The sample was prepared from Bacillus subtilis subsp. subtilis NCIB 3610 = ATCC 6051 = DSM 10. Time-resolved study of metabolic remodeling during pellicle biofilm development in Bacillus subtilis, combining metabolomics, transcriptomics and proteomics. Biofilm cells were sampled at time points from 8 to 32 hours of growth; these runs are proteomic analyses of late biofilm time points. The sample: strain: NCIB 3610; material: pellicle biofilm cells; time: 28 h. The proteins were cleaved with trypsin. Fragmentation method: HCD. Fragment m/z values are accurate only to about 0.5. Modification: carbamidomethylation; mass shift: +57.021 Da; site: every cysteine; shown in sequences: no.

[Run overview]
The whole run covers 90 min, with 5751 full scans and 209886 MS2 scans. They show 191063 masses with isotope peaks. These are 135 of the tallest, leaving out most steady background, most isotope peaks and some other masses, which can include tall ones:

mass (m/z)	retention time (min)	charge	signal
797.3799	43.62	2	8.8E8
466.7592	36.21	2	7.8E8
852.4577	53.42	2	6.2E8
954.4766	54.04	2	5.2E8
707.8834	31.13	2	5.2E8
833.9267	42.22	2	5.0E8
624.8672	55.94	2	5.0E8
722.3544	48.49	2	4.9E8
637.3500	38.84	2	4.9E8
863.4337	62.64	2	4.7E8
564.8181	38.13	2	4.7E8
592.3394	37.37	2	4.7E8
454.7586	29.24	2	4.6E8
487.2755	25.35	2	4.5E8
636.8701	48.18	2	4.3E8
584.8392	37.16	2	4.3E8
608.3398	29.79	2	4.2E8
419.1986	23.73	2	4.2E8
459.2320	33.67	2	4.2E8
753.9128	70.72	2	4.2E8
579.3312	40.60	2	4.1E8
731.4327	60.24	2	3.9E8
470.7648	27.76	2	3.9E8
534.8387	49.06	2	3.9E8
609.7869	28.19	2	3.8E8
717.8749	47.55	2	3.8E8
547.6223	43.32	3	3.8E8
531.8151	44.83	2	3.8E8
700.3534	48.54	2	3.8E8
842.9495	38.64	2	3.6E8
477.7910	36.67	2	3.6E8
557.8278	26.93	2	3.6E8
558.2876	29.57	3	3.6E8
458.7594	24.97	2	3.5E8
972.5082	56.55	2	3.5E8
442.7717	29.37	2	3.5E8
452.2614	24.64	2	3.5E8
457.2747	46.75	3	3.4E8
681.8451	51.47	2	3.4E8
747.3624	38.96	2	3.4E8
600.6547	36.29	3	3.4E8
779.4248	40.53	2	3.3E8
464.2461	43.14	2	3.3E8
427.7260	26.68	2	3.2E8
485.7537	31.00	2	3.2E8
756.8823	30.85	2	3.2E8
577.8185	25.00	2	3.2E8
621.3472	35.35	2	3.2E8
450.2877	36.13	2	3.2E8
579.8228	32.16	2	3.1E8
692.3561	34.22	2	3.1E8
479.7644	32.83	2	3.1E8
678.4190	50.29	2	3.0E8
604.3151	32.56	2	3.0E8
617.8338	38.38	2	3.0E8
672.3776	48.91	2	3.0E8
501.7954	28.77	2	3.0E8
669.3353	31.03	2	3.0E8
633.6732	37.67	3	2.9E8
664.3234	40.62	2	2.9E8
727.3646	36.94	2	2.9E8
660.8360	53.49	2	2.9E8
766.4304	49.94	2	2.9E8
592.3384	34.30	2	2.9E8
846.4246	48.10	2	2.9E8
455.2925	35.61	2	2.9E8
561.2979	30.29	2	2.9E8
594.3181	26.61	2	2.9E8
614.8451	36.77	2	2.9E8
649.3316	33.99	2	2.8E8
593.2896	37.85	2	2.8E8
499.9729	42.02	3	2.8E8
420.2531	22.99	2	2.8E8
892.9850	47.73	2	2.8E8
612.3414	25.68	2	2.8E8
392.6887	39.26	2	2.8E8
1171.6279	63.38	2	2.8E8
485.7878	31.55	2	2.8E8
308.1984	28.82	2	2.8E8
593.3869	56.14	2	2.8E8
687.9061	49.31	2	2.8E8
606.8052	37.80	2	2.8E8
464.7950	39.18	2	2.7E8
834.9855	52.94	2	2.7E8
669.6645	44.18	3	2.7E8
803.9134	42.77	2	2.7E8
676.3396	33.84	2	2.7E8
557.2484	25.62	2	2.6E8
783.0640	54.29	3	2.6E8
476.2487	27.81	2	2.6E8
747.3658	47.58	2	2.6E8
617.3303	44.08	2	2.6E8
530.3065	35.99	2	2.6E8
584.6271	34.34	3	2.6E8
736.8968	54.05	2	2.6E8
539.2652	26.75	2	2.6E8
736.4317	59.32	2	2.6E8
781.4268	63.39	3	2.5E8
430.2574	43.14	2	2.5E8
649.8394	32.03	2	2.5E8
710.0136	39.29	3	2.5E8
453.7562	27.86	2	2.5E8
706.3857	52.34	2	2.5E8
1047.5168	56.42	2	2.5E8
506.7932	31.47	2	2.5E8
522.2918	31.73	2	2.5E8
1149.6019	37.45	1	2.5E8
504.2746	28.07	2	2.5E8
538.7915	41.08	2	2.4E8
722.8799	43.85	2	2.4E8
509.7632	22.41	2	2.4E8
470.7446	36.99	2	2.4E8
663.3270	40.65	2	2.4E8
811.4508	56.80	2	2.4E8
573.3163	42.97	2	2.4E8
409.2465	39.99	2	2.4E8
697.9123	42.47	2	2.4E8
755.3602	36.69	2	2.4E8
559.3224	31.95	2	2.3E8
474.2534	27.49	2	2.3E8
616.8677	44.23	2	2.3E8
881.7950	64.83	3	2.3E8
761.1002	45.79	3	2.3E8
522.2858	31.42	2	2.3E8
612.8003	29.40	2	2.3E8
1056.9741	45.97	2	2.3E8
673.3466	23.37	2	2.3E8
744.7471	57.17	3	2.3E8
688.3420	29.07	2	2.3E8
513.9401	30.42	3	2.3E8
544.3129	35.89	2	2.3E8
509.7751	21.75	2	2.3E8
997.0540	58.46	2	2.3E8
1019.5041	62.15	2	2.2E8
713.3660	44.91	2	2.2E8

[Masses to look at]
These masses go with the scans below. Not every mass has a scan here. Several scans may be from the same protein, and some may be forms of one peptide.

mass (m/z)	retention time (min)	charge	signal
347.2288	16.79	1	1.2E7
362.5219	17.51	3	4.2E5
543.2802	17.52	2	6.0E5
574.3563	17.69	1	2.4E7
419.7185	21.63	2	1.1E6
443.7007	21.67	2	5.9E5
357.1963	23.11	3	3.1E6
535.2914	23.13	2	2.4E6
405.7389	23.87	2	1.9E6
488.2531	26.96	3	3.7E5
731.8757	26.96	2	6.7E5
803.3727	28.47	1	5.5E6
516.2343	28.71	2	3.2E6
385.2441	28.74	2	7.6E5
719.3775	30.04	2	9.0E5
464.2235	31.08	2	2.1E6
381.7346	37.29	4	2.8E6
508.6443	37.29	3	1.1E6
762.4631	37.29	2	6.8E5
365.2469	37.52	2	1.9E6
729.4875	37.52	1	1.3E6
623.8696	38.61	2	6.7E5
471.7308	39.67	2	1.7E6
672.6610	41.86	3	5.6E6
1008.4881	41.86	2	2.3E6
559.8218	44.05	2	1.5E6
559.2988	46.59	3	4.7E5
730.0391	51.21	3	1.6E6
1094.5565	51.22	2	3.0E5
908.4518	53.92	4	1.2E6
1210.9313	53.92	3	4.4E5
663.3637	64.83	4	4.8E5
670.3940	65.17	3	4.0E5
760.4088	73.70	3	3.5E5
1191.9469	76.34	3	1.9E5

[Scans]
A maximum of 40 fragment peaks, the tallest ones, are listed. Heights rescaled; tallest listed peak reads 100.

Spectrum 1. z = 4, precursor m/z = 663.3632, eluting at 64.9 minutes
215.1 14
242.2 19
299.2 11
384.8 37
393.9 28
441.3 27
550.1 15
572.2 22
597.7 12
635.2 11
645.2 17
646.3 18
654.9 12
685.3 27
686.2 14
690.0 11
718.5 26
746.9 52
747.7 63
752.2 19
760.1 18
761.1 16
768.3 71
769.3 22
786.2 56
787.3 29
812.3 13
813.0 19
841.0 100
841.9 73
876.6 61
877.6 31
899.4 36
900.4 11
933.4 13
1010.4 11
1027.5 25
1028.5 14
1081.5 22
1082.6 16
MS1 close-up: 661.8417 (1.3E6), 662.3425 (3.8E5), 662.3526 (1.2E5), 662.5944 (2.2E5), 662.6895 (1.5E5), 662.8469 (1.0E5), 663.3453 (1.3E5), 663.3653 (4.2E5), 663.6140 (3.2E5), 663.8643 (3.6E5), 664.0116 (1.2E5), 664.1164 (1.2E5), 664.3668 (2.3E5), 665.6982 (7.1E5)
Best hit: KGEADAITIAGMGGALIAHILEAGKDK, near certain
Source protein: tRNA (adenine(22)-N(1))-methyltransferase (trmK, P54471)
Labelled peaks: 1081.5 -> y10; 597.7 -> y11(2+); 690.0 -> y13(2+); 718.5 -> y14(2+); 746.9 -> y15(2+); 841.0 -> y17(2+); 876.6 -> y18(2+); 933.4 -> y19(2+); 572.2 -> b6; 685.3 -> b7; 786.2 -> b8; 393.9 -> b8(2+); 899.4 -> b9; 1027.5 -> b11; 768.3 -> b8-H2O; 1010.4 -> y9 or b11-NH3; 686.2 -> b7 isotope; 787.3 -> b8 isotope; 900.4 -> b9 isotope; 1028.5 -> b11 isotope; 1082.6 -> y10 isotope

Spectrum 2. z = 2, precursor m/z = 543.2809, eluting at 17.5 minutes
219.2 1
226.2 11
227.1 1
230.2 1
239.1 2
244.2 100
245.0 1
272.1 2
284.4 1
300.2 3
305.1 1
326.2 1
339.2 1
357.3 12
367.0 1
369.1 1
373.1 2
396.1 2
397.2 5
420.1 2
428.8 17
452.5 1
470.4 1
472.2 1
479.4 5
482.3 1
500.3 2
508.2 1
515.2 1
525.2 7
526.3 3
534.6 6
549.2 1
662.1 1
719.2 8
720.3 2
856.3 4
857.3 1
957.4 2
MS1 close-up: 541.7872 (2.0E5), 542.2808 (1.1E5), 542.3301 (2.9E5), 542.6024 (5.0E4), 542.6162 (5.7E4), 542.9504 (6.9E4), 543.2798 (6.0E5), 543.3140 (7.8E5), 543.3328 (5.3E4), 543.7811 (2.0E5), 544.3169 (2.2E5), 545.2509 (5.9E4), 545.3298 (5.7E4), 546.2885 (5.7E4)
Best hit: KTHGLENMR, near certain
Source protein: Teichoic acid poly(glycerol phosphate) polymerase (tagF, P13485)
Labelled peaks: 420.1 -> y3; 719.2 -> y6; 856.3 -> y7; 428.8 -> y7(2+); 957.4 -> y8; 479.4 -> y8(2+); 720.3 -> y6 isotope; 857.3 -> y7 isotope

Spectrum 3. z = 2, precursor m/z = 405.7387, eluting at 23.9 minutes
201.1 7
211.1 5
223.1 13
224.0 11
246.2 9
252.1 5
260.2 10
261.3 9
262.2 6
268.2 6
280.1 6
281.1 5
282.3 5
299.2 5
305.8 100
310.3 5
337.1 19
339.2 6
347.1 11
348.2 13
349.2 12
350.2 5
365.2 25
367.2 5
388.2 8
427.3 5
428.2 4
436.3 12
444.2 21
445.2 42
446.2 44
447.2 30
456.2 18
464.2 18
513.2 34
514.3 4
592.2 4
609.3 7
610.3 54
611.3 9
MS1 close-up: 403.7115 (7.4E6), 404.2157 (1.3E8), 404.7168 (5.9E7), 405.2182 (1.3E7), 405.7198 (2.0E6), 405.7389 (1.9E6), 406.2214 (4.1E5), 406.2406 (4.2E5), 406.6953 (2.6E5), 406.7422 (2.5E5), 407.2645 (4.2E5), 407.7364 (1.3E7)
Best hit: EAPGPLVK, very likely
Source protein: Teichoic acid poly(glycerol phosphate) polymerase (tagF, P13485)
Labelled peaks: 246.2 -> y2; 456.2 -> y4; 513.2 -> y5; 610.3 -> y6; 305.8 -> y6(2+); 201.1 -> b2; 280.1 -> b3-H2O; 337.1 -> b4-H2O; 514.3 -> y5 isotope; 611.3 -> y6 isotope

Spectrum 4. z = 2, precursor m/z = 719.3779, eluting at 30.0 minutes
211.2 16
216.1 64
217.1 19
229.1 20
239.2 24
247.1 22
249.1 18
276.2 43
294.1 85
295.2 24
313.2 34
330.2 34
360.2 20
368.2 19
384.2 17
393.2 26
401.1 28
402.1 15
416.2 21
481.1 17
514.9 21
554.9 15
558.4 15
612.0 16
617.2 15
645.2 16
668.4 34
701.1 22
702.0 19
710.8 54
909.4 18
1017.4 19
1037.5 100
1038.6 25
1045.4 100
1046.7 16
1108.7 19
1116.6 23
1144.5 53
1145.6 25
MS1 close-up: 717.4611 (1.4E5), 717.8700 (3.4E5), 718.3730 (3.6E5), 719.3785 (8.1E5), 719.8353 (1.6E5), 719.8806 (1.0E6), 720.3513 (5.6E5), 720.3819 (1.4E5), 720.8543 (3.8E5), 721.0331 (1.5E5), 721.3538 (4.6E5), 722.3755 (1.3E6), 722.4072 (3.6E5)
Best hit: TNNAPVRYEVFK, near certain
Source protein: Teichoic acid poly(glycerol phosphate) polymerase (tagF, P13485)
Labelled peaks: 294.1 -> y2; 393.2 -> y3; 1037.5 -> y8; 1108.7 -> y9; 554.9 -> y9(2+); 612.0 -> y10(2+); 216.1 -> b2; 330.2 -> b3; 401.1 -> b4; 1045.4 -> b9; 1144.5 -> b10; 276.2 -> y2-H2O; 384.2 -> b4-NH3; 481.1 -> b5-NH3; 1116.6 -> a10; 710.8 -> precursor-H2O(2+); 1038.6 -> y8 isotope; 1145.6 -> b10 isotope

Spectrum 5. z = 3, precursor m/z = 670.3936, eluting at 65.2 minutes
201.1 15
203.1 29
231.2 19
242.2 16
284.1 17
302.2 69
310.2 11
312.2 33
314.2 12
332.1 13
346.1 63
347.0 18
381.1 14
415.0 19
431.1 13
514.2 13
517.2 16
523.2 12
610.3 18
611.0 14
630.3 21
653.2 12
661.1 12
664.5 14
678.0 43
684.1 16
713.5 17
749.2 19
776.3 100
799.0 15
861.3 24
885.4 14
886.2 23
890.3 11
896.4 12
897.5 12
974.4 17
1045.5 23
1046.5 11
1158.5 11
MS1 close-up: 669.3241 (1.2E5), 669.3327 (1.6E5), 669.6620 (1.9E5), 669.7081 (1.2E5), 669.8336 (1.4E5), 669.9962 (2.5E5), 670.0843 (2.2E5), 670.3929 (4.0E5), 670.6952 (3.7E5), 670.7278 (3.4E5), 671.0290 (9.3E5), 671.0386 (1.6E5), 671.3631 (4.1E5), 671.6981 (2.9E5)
Best hit: MVDIPSFPLILLRPVNGK, very likely
Source protein: HTH-type transcriptional regulator BsdA (bsdA, P94403)
Labelled peaks: 514.2 -> y5; 896.4 -> y8; 610.3 -> y11(2+); 684.1 -> y12(2+); 776.3 -> y14(2+); 890.3 -> y16(2+); 231.2 -> b2; 346.1 -> b3; 203.1 -> a2; 664.5 -> precursor-H2O(3+)

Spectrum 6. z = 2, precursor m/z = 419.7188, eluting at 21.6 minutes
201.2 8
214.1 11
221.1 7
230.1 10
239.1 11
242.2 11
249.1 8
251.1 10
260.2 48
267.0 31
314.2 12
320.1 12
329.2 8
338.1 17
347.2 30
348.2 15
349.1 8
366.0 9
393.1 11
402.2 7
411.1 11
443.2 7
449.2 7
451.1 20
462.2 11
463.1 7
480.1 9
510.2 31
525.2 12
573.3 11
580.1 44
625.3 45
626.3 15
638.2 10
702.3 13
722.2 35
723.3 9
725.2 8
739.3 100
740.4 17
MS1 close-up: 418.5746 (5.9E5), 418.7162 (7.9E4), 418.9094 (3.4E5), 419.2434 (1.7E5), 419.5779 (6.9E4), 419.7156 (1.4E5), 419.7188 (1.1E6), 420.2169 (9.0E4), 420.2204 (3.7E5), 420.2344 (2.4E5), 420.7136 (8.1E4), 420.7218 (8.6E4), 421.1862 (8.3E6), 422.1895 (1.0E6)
Best hit: VNDYSLK, near certain
Source protein: Teichoic acid poly(glycerol phosphate) polymerase (tagF, P13485)
Labelled peaks: 260.2 -> y2; 347.2 -> y3; 510.2 -> y4; 625.3 -> y5; 739.3 -> y6; 214.1 -> b2; 242.2 -> y2-H2O; 626.3 -> y5 isotope; 740.4 -> y6 isotope

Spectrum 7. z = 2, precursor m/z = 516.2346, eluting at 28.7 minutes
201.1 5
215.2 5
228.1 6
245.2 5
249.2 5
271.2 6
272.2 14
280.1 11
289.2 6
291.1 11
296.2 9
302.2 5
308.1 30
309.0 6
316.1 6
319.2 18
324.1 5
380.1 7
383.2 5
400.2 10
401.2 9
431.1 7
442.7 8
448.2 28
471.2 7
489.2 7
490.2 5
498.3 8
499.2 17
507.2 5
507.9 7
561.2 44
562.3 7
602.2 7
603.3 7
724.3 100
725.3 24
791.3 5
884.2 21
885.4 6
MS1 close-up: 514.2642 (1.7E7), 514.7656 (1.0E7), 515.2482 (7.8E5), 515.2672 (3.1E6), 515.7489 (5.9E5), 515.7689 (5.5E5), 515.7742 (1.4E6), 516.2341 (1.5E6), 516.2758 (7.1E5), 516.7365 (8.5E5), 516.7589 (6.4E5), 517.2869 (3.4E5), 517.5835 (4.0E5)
Best hit: FCYLESGR, near certain
Source protein: Teichoic acid poly(glycerol phosphate) polymerase (tagF, P13485)
Labelled peaks: 319.2 -> y3; 448.2 -> y4; 561.2 -> y5; 724.3 -> y6; 884.2 -> y7; 442.7 -> y7(2+); 308.1 -> b2; 471.2 -> b3; 302.2 -> y3-NH3; 431.1 -> y4-NH3; 272.2 -> y5-H2O(2+); 291.1 -> b2-NH3; 280.1 -> a2; 507.2 -> precursor-H2O(2+); 562.3 -> y5 isotope; 725.3 -> y6 isotope; 885.4 -> y7 isotope

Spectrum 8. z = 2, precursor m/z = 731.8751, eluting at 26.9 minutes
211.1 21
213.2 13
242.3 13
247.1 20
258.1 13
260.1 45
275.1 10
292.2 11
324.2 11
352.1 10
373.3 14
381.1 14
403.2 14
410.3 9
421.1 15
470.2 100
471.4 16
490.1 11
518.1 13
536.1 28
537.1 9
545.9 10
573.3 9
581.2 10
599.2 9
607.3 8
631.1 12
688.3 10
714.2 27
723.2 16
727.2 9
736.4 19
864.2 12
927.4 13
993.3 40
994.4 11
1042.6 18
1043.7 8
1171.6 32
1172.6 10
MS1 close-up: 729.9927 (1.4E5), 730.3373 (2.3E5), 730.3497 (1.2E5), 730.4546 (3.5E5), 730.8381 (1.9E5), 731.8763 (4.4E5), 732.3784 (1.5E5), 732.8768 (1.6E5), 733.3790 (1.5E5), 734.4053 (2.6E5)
Best hit: KYEDAEQEPLLK, near certain
Source protein: Teichoic acid poly(glycerol phosphate) polymerase (tagF, P13485)
Labelled peaks: 260.1 -> y2; 373.3 -> y3; 470.2 -> y4; 599.2 -> y5; 727.2 -> y6; 927.4 -> y8; 1042.6 -> y9; 1171.6 -> y10; 292.2 -> b2; 421.1 -> b3; 536.1 -> b4; 607.3 -> b5; 864.2 -> b7; 993.3 -> b8; 581.2 -> y5-H2O; 275.1 -> b2-NH3; 403.2 -> b3-H2O; 518.1 -> b4-H2O; 471.4 -> y4 isotope; 537.1 -> b4 isotope; 994.4 -> b8 isotope; 1043.7 -> y9 isotope; 1172.6 -> y10 isotope

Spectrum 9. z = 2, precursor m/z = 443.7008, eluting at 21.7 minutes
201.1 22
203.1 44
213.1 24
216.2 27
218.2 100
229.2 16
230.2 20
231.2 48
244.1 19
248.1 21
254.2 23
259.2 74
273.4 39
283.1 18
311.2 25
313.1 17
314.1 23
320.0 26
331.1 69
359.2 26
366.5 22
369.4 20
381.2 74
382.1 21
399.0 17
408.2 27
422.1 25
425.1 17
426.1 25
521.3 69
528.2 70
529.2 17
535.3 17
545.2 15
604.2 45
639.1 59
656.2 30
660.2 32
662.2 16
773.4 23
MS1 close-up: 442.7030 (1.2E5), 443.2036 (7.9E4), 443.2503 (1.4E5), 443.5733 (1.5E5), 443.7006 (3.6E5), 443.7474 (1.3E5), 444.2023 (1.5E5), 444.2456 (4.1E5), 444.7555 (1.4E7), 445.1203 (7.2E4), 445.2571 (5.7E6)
Best hit: DDQFYAK, near certain
Source protein: Teichoic acid poly(glycerol phosphate) polymerase (tagF, P13485)
Labelled peaks: 218.2 -> y2; 381.2 -> y3; 528.2 -> y4; 656.2 -> y5; 231.2 -> b2; 359.2 -> b3; 201.1 -> y2-NH3; 213.1 -> b2-H2O; 203.1 -> a2; 331.1 -> a3; 382.1 -> y3 isotope; 529.2 -> y4 isotope

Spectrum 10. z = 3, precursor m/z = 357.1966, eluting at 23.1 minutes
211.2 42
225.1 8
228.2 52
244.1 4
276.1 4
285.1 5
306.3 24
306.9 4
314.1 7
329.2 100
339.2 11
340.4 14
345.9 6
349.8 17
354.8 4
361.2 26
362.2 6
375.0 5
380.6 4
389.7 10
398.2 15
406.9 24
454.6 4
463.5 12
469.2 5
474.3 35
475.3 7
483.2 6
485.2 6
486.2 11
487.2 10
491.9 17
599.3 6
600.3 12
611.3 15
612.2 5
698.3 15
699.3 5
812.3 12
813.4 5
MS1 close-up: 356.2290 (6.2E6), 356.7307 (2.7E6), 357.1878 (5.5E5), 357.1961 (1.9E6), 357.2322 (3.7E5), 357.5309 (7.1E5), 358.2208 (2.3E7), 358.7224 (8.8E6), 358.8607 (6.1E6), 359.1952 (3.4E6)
Best hit: SGLNSHISVR, near certain
Source protein: tRNA (adenine(22)-N(1))-methyltransferase (trmK, P54471)
Labelled peaks: 361.2 -> y3; 474.3 -> y4; 611.3 -> y5; 306.3 -> y5(2+); 698.3 -> y6; 349.8 -> y6(2+); 812.3 -> y7; 406.9 -> y7(2+); 463.5 -> y8(2+); 491.9 -> y9(2+); 389.7 -> b8-H2O(2+); 362.2 -> y3 isotope; 475.3 -> y4 isotope; 612.2 -> y5 isotope; 699.3 -> y6 isotope; 813.4 -> y7 isotope

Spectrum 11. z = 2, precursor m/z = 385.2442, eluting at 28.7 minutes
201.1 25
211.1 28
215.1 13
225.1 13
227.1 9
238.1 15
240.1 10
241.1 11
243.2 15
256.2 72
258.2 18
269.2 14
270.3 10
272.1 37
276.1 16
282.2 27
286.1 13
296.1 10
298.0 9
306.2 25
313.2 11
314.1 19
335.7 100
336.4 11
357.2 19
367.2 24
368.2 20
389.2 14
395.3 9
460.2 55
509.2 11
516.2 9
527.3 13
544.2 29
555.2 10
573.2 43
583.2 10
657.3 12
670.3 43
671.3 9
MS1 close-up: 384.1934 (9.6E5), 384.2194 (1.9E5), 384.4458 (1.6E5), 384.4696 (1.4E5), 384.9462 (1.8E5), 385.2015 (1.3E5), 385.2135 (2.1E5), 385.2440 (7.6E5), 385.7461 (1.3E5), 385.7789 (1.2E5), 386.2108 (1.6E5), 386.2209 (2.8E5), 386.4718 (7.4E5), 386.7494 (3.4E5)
Best hit: no reliable match

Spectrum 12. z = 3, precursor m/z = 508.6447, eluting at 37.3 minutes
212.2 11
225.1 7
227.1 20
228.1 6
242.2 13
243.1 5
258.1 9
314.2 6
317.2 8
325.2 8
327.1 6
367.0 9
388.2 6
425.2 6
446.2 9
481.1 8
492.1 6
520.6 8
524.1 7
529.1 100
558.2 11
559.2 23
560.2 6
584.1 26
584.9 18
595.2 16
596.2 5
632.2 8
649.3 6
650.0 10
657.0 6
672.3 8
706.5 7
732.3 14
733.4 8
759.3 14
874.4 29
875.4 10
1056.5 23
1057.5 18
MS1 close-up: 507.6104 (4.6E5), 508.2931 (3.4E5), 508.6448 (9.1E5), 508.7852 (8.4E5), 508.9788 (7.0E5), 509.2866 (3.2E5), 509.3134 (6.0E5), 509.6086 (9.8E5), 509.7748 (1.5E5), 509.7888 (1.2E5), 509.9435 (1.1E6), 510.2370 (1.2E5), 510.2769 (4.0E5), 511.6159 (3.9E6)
Best hit: LILQPNIHAVHIR, near certain
Source protein: tRNA (adenine(22)-N(1))-methyltransferase (trmK, P54471)
Labelled peaks: 425.2 -> y3; 524.1 -> y4; 595.2 -> y5; 732.3 -> y6; 367.0 -> y6(2+); 1056.5 -> y9; 529.1 -> y9(2+); 649.3 -> y11(2+); 227.1 -> b2; 596.2 -> y5 isotope; 733.4 -> y6 isotope; 1057.5 -> y9 isotope

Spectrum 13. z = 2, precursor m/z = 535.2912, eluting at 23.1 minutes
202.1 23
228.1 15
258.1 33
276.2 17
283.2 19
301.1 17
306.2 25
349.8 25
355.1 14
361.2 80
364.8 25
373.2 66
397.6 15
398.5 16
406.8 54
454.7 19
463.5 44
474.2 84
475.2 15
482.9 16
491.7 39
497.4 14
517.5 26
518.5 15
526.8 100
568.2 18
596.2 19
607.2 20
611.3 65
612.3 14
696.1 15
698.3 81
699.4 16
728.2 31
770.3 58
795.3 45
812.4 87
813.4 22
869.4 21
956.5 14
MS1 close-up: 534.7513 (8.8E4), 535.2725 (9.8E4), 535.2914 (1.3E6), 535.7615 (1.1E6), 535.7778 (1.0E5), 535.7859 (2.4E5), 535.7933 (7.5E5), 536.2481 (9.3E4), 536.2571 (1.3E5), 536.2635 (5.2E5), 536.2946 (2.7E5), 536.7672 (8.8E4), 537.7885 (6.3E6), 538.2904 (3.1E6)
Same neutral mass as scan 10, at another charge and at about the same time. Shared peaks include scan 10's y5, y5(2+), y6, y6(2+), y7, y7(2+), y8(2+) and y9(2+).
Best hit: SGLNSHISVR, near certain
Source protein: tRNA (adenine(22)-N(1))-methyltransferase (trmK, P54471)
Labelled peaks: 361.2 -> y3; 474.2 -> y4; 611.3 -> y5; 306.2 -> y5(2+); 698.3 -> y6; 349.8 -> y6(2+); 812.4 -> y7; 406.8 -> y7(2+); 463.5 -> y8(2+); 491.7 -> y9(2+); 258.1 -> b3; 596.2 -> b6; 482.9 -> y9-H2O(2+); 355.1 -> b4-NH3; 568.2 -> a6; 526.8 -> precursor-H2O(2+); 475.2 -> y4 isotope; 612.3 -> y5 isotope; 699.4 -> y6 isotope; 813.4 -> y7 isotope

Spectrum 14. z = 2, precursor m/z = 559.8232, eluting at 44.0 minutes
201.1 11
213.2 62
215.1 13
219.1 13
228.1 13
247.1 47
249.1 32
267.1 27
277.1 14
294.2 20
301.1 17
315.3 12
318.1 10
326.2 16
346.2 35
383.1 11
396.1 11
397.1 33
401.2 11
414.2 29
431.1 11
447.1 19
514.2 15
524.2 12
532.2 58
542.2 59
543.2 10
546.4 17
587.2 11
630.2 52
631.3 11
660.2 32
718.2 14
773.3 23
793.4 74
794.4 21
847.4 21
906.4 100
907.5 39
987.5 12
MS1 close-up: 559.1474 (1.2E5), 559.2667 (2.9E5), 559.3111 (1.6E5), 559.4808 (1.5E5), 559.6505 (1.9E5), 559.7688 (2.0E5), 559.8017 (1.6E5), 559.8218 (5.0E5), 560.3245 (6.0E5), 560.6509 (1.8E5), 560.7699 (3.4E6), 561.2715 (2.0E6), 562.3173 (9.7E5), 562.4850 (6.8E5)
Best hit: VILYAPTWR, very likely
Source protein: Teichoic acid poly(glycerol phosphate) polymerase (tagF, P13485)
Labelled peaks: 630.2 -> y5; 793.4 -> y6; 397.1 -> y6(2+); 906.4 -> y7; 213.2 -> b2; 326.2 -> b3; 542.2 -> y4-NH3 or b5-H2O; 631.3 -> y5 isotope; 794.4 -> y6 isotope; 907.5 -> y7 isotope

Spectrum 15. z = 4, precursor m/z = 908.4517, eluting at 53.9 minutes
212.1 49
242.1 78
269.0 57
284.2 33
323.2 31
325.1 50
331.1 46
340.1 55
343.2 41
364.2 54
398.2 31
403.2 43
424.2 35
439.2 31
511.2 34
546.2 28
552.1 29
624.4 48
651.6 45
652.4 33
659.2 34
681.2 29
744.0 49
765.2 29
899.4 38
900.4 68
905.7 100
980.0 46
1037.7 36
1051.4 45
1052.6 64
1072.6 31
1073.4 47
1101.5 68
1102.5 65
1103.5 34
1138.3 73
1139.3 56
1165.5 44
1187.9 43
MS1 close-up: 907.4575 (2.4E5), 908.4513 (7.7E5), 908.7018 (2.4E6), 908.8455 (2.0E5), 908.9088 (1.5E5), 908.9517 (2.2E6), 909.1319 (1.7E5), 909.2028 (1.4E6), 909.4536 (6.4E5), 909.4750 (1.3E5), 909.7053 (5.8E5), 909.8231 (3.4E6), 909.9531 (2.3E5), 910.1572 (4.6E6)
Best hit: LQTVAEYIPNGAVMADIGSDHAYLPCYAVLNHK, very likely
Source protein: tRNA (adenine(22)-N(1))-methyltransferase (trmK, P54471)
Labelled peaks: 284.2 -> y2; 398.2 -> y3; 511.2 -> y4; 681.2 -> y6; 1101.5 -> y9; 1072.6 -> y19(2+); 1138.3 -> y20(2+); 1187.9 -> y21(2+); 242.1 -> b2; 343.2 -> b3

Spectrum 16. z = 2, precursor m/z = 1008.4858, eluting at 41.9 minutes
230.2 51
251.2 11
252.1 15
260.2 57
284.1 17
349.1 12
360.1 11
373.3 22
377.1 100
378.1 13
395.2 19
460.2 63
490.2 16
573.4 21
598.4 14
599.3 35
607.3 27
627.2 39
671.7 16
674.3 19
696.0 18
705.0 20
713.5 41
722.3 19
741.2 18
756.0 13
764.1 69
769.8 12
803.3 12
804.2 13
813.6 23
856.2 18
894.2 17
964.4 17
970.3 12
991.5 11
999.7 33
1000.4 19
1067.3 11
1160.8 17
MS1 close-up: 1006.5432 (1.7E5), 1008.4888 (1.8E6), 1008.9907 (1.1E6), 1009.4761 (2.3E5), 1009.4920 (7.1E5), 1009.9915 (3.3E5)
Best hit: NDFLHNDNNEETISLIK, near certain
Source protein: Teichoic acid poly(glycerol phosphate) polymerase (tagF, P13485)
Labelled peaks: 260.2 -> y2; 373.3 -> y3; 460.2 -> y4; 573.4 -> y5; 674.3 -> y6; 803.3 -> y7; 1160.8 -> y10; 764.1 -> y13(2+); 894.2 -> y15(2+); 230.2 -> b2; 377.1 -> b3; 490.2 -> b4; 627.2 -> b5; 741.2 -> b6; 856.2 -> b7; 970.3 -> b8; 607.3 -> b10(2+); 671.7 -> b11(2+); 722.3 -> b12(2+); 360.1 -> b3-NH3; 1067.3 -> b9-NH3; 349.1 -> a3; 599.3 -> a5; 999.7 -> precursor-H2O(2+); 378.1 -> b3 isotope

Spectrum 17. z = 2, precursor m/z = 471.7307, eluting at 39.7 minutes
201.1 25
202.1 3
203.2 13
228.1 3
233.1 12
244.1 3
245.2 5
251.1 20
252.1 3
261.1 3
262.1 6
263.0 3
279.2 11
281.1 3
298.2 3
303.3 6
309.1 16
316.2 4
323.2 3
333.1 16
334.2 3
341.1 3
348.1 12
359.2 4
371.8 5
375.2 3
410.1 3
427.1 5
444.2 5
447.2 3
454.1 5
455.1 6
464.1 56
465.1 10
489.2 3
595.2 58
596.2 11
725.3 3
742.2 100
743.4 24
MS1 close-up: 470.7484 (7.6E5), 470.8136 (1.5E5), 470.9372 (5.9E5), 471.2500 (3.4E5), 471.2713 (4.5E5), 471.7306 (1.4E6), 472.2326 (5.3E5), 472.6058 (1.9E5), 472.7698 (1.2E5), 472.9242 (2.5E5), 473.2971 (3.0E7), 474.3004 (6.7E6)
Best hit: SLFMMASR, near certain
Source protein: Teichoic acid poly(glycerol phosphate) polymerase (tagF, P13485)
Labelled peaks: 262.1 -> y2; 333.1 -> y3; 464.1 -> y4; 233.1 -> y4(2+); 595.2 -> y5; 742.2 -> y6; 201.1 -> b2; 348.1 -> b3; 244.1 -> y2-H2O; 316.2 -> y3-NH3; 447.2 -> y4-NH3; 725.3 -> y6-NH3; 465.1 -> y4 isotope; 596.2 -> y5 isotope; 743.4 -> y6 isotope

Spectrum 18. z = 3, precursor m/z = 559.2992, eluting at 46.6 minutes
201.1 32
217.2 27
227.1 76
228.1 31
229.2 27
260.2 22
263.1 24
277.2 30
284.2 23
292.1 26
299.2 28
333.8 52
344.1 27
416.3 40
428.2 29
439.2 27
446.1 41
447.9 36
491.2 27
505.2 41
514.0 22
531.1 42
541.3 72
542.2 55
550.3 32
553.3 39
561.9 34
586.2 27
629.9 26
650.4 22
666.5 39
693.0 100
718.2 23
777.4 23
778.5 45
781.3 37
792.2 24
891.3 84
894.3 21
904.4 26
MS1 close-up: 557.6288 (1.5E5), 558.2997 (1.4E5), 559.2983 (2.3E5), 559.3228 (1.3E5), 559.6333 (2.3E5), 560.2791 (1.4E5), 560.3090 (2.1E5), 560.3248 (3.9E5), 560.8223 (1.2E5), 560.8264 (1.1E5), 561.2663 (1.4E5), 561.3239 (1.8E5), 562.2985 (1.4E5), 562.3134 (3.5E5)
Best hit: YKFDLDLDLHQLR, near certain
Source protein: Teichoic acid poly(glycerol phosphate) polymerase (tagF, P13485)
Labelled peaks: 416.3 -> y3; 553.3 -> y4; 277.2 -> y4(2+); 666.5 -> y5; 781.3 -> y6; 894.3 -> y7; 447.9 -> y7(2+); 299.2 -> y7(3+); 561.9 -> y9(2+); 693.0 -> y11(2+); 292.1 -> b2; 650.4 -> b5-NH3; 505.2 -> y8(2+) or y12(3+)

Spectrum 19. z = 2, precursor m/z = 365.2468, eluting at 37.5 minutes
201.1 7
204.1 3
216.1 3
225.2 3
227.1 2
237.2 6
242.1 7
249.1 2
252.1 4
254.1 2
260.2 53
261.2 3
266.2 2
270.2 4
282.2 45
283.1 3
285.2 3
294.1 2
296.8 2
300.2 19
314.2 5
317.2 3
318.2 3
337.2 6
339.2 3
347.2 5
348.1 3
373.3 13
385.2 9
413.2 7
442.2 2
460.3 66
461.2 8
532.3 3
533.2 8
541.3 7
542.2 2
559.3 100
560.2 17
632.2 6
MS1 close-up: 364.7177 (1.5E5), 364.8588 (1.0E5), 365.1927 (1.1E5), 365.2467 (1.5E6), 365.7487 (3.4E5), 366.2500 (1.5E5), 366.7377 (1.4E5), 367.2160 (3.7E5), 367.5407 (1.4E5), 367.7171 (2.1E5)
Best hit: GLVSIIK, very likely
Source protein: Teichoic acid poly(glycerol phosphate) polymerase (tagF, P13485)
Labelled peaks: 260.2 -> y2; 373.3 -> y3; 460.3 -> y4; 559.3 -> y5; 270.2 -> b3; 252.1 -> b3-H2O; 339.2 -> b4-H2O; 461.2 -> y4 isotope; 560.2 -> y5 isotope

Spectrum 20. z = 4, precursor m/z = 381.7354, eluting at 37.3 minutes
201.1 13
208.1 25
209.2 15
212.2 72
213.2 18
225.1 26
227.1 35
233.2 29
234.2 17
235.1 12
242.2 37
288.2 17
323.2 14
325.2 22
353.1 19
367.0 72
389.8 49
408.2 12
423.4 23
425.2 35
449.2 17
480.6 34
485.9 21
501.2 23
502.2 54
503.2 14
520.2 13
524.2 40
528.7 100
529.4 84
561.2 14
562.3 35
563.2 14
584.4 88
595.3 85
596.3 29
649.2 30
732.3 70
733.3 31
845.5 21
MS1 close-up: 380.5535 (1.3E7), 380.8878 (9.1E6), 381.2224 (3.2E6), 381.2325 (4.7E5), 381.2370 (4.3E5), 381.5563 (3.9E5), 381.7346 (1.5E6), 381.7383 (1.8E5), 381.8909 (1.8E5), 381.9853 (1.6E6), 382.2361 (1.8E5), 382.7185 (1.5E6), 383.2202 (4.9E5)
Same neutral mass as scan 12, at another charge and at about the same time. Shared peaks include that scan's b2, y3, y4, y5, y6, y6(2+), y9(2+) and y11(2+).
Best hit: LILQPNIHAVHIR, near certain
Source protein: tRNA (adenine(22)-N(1))-methyltransferase (trmK, P54471)
Labelled peaks: 288.2 -> y2; 425.2 -> y3; 524.2 -> y4; 595.3 -> y5; 732.3 -> y6; 367.0 -> y6(2+); 845.5 -> y7; 423.4 -> y7(2+); 480.6 -> y8(2+); 528.7 -> y9(2+); 353.1 -> y9(3+); 649.2 -> y11(2+); 227.1 -> b2; 501.2 -> b9(2+); 408.2 -> y3-NH3; 596.3 -> y5 isotope; 733.3 -> y6 isotope

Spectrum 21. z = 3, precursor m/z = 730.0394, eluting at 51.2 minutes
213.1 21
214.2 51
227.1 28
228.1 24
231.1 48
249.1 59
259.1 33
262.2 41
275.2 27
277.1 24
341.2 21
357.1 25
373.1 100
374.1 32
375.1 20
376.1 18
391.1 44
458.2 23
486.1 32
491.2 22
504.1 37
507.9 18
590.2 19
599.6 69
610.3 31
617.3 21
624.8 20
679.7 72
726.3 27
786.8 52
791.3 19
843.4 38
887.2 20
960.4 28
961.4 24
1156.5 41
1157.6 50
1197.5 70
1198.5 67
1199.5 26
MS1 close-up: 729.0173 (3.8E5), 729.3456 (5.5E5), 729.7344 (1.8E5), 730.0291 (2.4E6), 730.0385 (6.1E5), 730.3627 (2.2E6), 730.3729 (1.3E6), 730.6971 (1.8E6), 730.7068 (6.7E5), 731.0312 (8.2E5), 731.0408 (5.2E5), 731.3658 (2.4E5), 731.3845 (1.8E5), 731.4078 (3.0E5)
Best hit: QISSPDYKLPVSFGPFYDK, very likely
Source protein: Teichoic acid poly(glycerol phosphate) polymerase (tagF, P13485)
Labelled peaks: 262.2 -> y2; 213.1 -> y3(2+); 726.3 -> y6; 960.4 -> y8; 1156.5 -> y10; 887.2 -> y15(2+); 791.3 -> b7; 610.3 -> b6-H2O; 507.9 -> b9-H2O(2+); 214.2 -> a2

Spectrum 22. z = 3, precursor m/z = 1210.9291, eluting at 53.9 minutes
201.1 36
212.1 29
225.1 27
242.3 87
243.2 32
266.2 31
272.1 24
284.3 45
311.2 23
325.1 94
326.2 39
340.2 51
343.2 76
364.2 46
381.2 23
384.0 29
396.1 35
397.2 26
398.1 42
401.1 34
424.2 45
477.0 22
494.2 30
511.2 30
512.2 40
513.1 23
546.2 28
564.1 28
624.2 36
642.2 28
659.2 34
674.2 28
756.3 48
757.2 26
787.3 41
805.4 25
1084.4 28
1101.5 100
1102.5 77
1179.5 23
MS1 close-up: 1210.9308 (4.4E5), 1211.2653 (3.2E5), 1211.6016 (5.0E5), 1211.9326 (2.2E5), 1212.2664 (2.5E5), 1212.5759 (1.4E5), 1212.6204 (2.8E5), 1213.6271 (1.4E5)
The same neutral mass as scan 15, at another charge and at about the same time. Shared peaks include that scan's b2, b3, y2, y3, y4 and y9.
Best hit: LQTVAEYIPNGAVMADIGSDHAYLPCYAVLNHK, very likely
Source protein: tRNA (adenine(22)-N(1))-methyltransferase (trmK, P54471)
Labelled peaks: 284.3 -> y2; 398.1 -> y3; 511.2 -> y4; 1101.5 -> y9; 242.3 -> b2; 343.2 -> b3; 642.2 -> b6; 805.4 -> b7; 266.2 -> y2-H2O; 381.2 -> y3-NH3; 1084.4 -> y9-NH3; 225.1 -> b2-NH3; 325.1 -> b3-H2O; 787.3 -> b7-H2O; 1102.5 -> y9 isotope

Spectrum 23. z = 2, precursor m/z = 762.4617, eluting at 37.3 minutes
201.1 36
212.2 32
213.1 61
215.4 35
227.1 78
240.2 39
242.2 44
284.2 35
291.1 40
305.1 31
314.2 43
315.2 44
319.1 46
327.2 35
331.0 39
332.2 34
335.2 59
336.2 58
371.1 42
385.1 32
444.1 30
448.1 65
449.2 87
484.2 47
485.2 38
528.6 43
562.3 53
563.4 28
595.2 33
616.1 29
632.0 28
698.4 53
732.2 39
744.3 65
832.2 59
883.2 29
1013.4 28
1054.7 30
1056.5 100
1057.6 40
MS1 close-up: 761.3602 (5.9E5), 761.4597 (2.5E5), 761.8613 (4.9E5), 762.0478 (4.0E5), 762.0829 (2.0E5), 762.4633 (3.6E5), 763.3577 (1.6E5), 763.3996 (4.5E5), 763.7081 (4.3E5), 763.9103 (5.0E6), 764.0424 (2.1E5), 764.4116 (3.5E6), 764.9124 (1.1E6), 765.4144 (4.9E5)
Same neutral mass as scan 12, at another charge and at about the same time. The peaks in common include that scan's b2, y5, y6 and y9.
Best hit: LILQPNIHAVHIR, very likely
Source protein: tRNA (adenine(22)-N(1))-methyltransferase (trmK, P54471)
Labelled peaks: 595.2 -> y5; 732.2 -> y6; 1056.5 -> y9; 227.1 -> b2; 1057.6 -> y9 isotope

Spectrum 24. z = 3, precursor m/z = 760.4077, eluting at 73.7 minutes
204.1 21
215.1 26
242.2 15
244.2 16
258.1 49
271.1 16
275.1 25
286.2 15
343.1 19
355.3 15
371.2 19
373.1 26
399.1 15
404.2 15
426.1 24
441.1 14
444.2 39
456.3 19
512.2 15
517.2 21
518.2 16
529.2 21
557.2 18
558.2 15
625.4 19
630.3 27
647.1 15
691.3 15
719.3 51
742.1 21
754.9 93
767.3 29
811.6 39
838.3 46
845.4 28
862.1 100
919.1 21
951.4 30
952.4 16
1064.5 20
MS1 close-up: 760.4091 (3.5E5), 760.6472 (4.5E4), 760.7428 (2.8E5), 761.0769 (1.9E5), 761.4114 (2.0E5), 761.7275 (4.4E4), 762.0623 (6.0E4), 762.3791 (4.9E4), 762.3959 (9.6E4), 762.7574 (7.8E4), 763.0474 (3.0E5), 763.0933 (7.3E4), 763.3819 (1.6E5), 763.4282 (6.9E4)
Best hit: GEADAITIAGMGGALIAHILEAGK, near certain
Source protein: tRNA (adenine(22)-N(1))-methyltransferase (trmK, P54471)
Labelled peaks: 204.1 -> y2; 275.1 -> y3; 404.2 -> y4; 517.2 -> y5; 630.3 -> y6; 767.3 -> y7; 838.3 -> y8; 951.4 -> y9; 1064.5 -> y10; 625.4 -> y13(2+); 691.3 -> y14(2+); 719.3 -> y15(2+); 754.9 -> y16(2+); 811.6 -> y17(2+); 862.1 -> y18(2+); 258.1 -> b3; 373.1 -> b4; 444.2 -> b5; 557.2 -> b6; 426.1 -> b5-H2O; 529.2 -> a6; 952.4 -> y9 isotope

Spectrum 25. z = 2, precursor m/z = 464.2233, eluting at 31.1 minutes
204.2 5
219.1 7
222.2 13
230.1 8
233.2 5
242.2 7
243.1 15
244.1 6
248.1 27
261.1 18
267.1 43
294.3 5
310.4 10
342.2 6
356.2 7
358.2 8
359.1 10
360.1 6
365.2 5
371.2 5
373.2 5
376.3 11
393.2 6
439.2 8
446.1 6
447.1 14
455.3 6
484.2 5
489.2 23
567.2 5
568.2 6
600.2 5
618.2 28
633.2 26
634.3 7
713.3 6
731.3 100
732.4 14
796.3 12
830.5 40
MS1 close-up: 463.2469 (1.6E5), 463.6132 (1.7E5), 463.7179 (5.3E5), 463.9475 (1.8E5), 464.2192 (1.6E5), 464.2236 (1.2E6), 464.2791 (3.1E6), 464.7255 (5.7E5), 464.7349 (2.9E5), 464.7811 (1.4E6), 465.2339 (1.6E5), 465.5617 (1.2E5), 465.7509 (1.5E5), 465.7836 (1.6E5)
Best hit: MYWSVNK, near certain
Source protein: Teichoic acid poly(glycerol phosphate) polymerase (tagF, P13485)
Labelled peaks: 261.1 -> y2; 360.1 -> y3; 447.1 -> y4; 633.2 -> y5; 796.3 -> y6; 568.2 -> b4; 243.1 -> y2-H2O; 342.2 -> y3-H2O; 267.1 -> a2; 455.3 -> precursor-H2O(2+); 634.3 -> y5 isotope

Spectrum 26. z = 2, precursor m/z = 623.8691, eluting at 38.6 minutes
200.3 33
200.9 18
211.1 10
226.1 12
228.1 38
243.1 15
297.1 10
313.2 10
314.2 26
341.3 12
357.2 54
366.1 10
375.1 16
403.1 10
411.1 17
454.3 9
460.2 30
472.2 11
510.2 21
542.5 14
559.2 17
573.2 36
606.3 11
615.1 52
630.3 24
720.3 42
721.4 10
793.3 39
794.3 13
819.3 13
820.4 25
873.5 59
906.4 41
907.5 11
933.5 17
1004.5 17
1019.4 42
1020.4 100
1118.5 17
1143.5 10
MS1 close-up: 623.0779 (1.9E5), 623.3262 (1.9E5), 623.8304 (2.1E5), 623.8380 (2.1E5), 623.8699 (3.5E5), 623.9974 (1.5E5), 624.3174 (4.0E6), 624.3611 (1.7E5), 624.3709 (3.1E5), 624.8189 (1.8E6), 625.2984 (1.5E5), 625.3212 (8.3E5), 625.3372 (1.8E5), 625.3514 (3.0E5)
Relative to scan 14, this peptide measures about 128.09 Da heavier. Recurring here: scan 14's y5, y6 and y7. Shifted by that mass: that scan's b2 to 341.3 (b3 here), b3 to 454.3 (b4 here).
Best hit: KVILYAPTWR, near certain
Source protein: Teichoic acid poly(glycerol phosphate) polymerase (tagF, P13485)
Labelled peaks: 559.2 -> y4; 630.3 -> y5; 793.3 -> y6; 906.4 -> y7; 1019.4 -> y8; 510.2 -> y8(2+); 1118.5 -> y9; 228.1 -> b2; 341.3 -> b3; 454.3 -> b4; 211.1 -> b2-NH3; 313.2 -> a3; 615.1 -> precursor-H2O(2+); 794.3 -> y6 isotope; 907.5 -> y7 isotope

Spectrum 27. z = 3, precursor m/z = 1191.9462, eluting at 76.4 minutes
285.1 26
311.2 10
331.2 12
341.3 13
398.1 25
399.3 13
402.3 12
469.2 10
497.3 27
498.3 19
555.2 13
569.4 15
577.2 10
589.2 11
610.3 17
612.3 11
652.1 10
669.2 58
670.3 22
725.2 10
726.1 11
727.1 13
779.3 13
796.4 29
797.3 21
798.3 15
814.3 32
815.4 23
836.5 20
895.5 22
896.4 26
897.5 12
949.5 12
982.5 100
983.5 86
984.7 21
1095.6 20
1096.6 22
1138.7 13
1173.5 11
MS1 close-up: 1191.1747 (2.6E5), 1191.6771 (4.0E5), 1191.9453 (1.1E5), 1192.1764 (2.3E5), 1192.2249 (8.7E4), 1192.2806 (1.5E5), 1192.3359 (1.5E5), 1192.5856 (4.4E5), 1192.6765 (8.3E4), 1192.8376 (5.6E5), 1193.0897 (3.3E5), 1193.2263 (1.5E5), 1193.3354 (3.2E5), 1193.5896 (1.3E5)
Best hit: no reliable match

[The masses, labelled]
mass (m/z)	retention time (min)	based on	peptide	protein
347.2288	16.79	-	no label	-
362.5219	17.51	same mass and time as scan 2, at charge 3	KTHGLENMR	tagF
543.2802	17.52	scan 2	KTHGLENMR	tagF
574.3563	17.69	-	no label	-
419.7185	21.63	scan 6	VNDYSLK	tagF
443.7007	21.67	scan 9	DDQFYAK	tagF
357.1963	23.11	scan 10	SGLNSHISVR	trmK
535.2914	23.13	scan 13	SGLNSHISVR	trmK
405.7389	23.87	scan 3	EAPGPLVK	tagF
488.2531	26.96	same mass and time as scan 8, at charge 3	KYEDAEQEPLLK	tagF
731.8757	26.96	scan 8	KYEDAEQEPLLK	tagF
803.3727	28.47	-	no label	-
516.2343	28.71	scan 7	FCYLESGR	tagF
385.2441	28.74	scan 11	no label	-
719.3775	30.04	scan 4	TNNAPVRYEVFK	tagF
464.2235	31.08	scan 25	MYWSVNK	tagF
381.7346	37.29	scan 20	LILQPNIHAVHIR	trmK
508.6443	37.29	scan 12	LILQPNIHAVHIR	trmK
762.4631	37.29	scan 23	LILQPNIHAVHIR	trmK
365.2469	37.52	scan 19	GLVSIIK	tagF
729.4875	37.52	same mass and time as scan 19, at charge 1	GLVSIIK	tagF
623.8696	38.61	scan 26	KVILYAPTWR	tagF
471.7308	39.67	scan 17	SLFMMASR	tagF
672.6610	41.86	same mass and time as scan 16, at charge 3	NDFLHNDNNEETISLIK	tagF
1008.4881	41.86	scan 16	NDFLHNDNNEETISLIK	tagF
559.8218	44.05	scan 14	VILYAPTWR	tagF
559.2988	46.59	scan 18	YKFDLDLDLHQLR	tagF
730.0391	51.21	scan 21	QISSPDYKLPVSFGPFYDK	tagF
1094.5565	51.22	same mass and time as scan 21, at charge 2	QISSPDYKLPVSFGPFYDK	tagF
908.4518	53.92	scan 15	LQTVAEYIPNGAVMADIGSDHAYLPCYAVLNHK	trmK
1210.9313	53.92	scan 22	LQTVAEYIPNGAVMADIGSDHAYLPCYAVLNHK	trmK
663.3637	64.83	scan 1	KGEADAITIAGMGGALIAHILEAGKDK	trmK
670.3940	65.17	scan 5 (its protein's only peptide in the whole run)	MVDIPSFPLILLRPVNGK	bsdA (rests on one peptide)
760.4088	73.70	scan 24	GEADAITIAGMGGALIAHILEAGK	trmK
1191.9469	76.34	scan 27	no label	-

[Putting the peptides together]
- Scans 1, 10, 12, 13, 15, 20, 22, 23 and 24: 5 peptides of tRNA (adenine(22)-N(1))-methyltransferase (trmK, P54471). These scans cover residues 10-42, 66-75, 85-111 and 118-130 of its 238 residues.
- Scans 2, 3, 4, 6, 7, 8, 9, 14, 16, 17, 18, 19, 21, 25 and 26: 15 peptides of Teichoic acid poly(glycerol phosphate) polymerase (tagF, P13485). These scans cover residues 117-128, 227-235, 299-317, 328-334, 369-376, 414-420, 541-557, 567-583, 586-598, 689-696 and 707-733 of its 746 residues.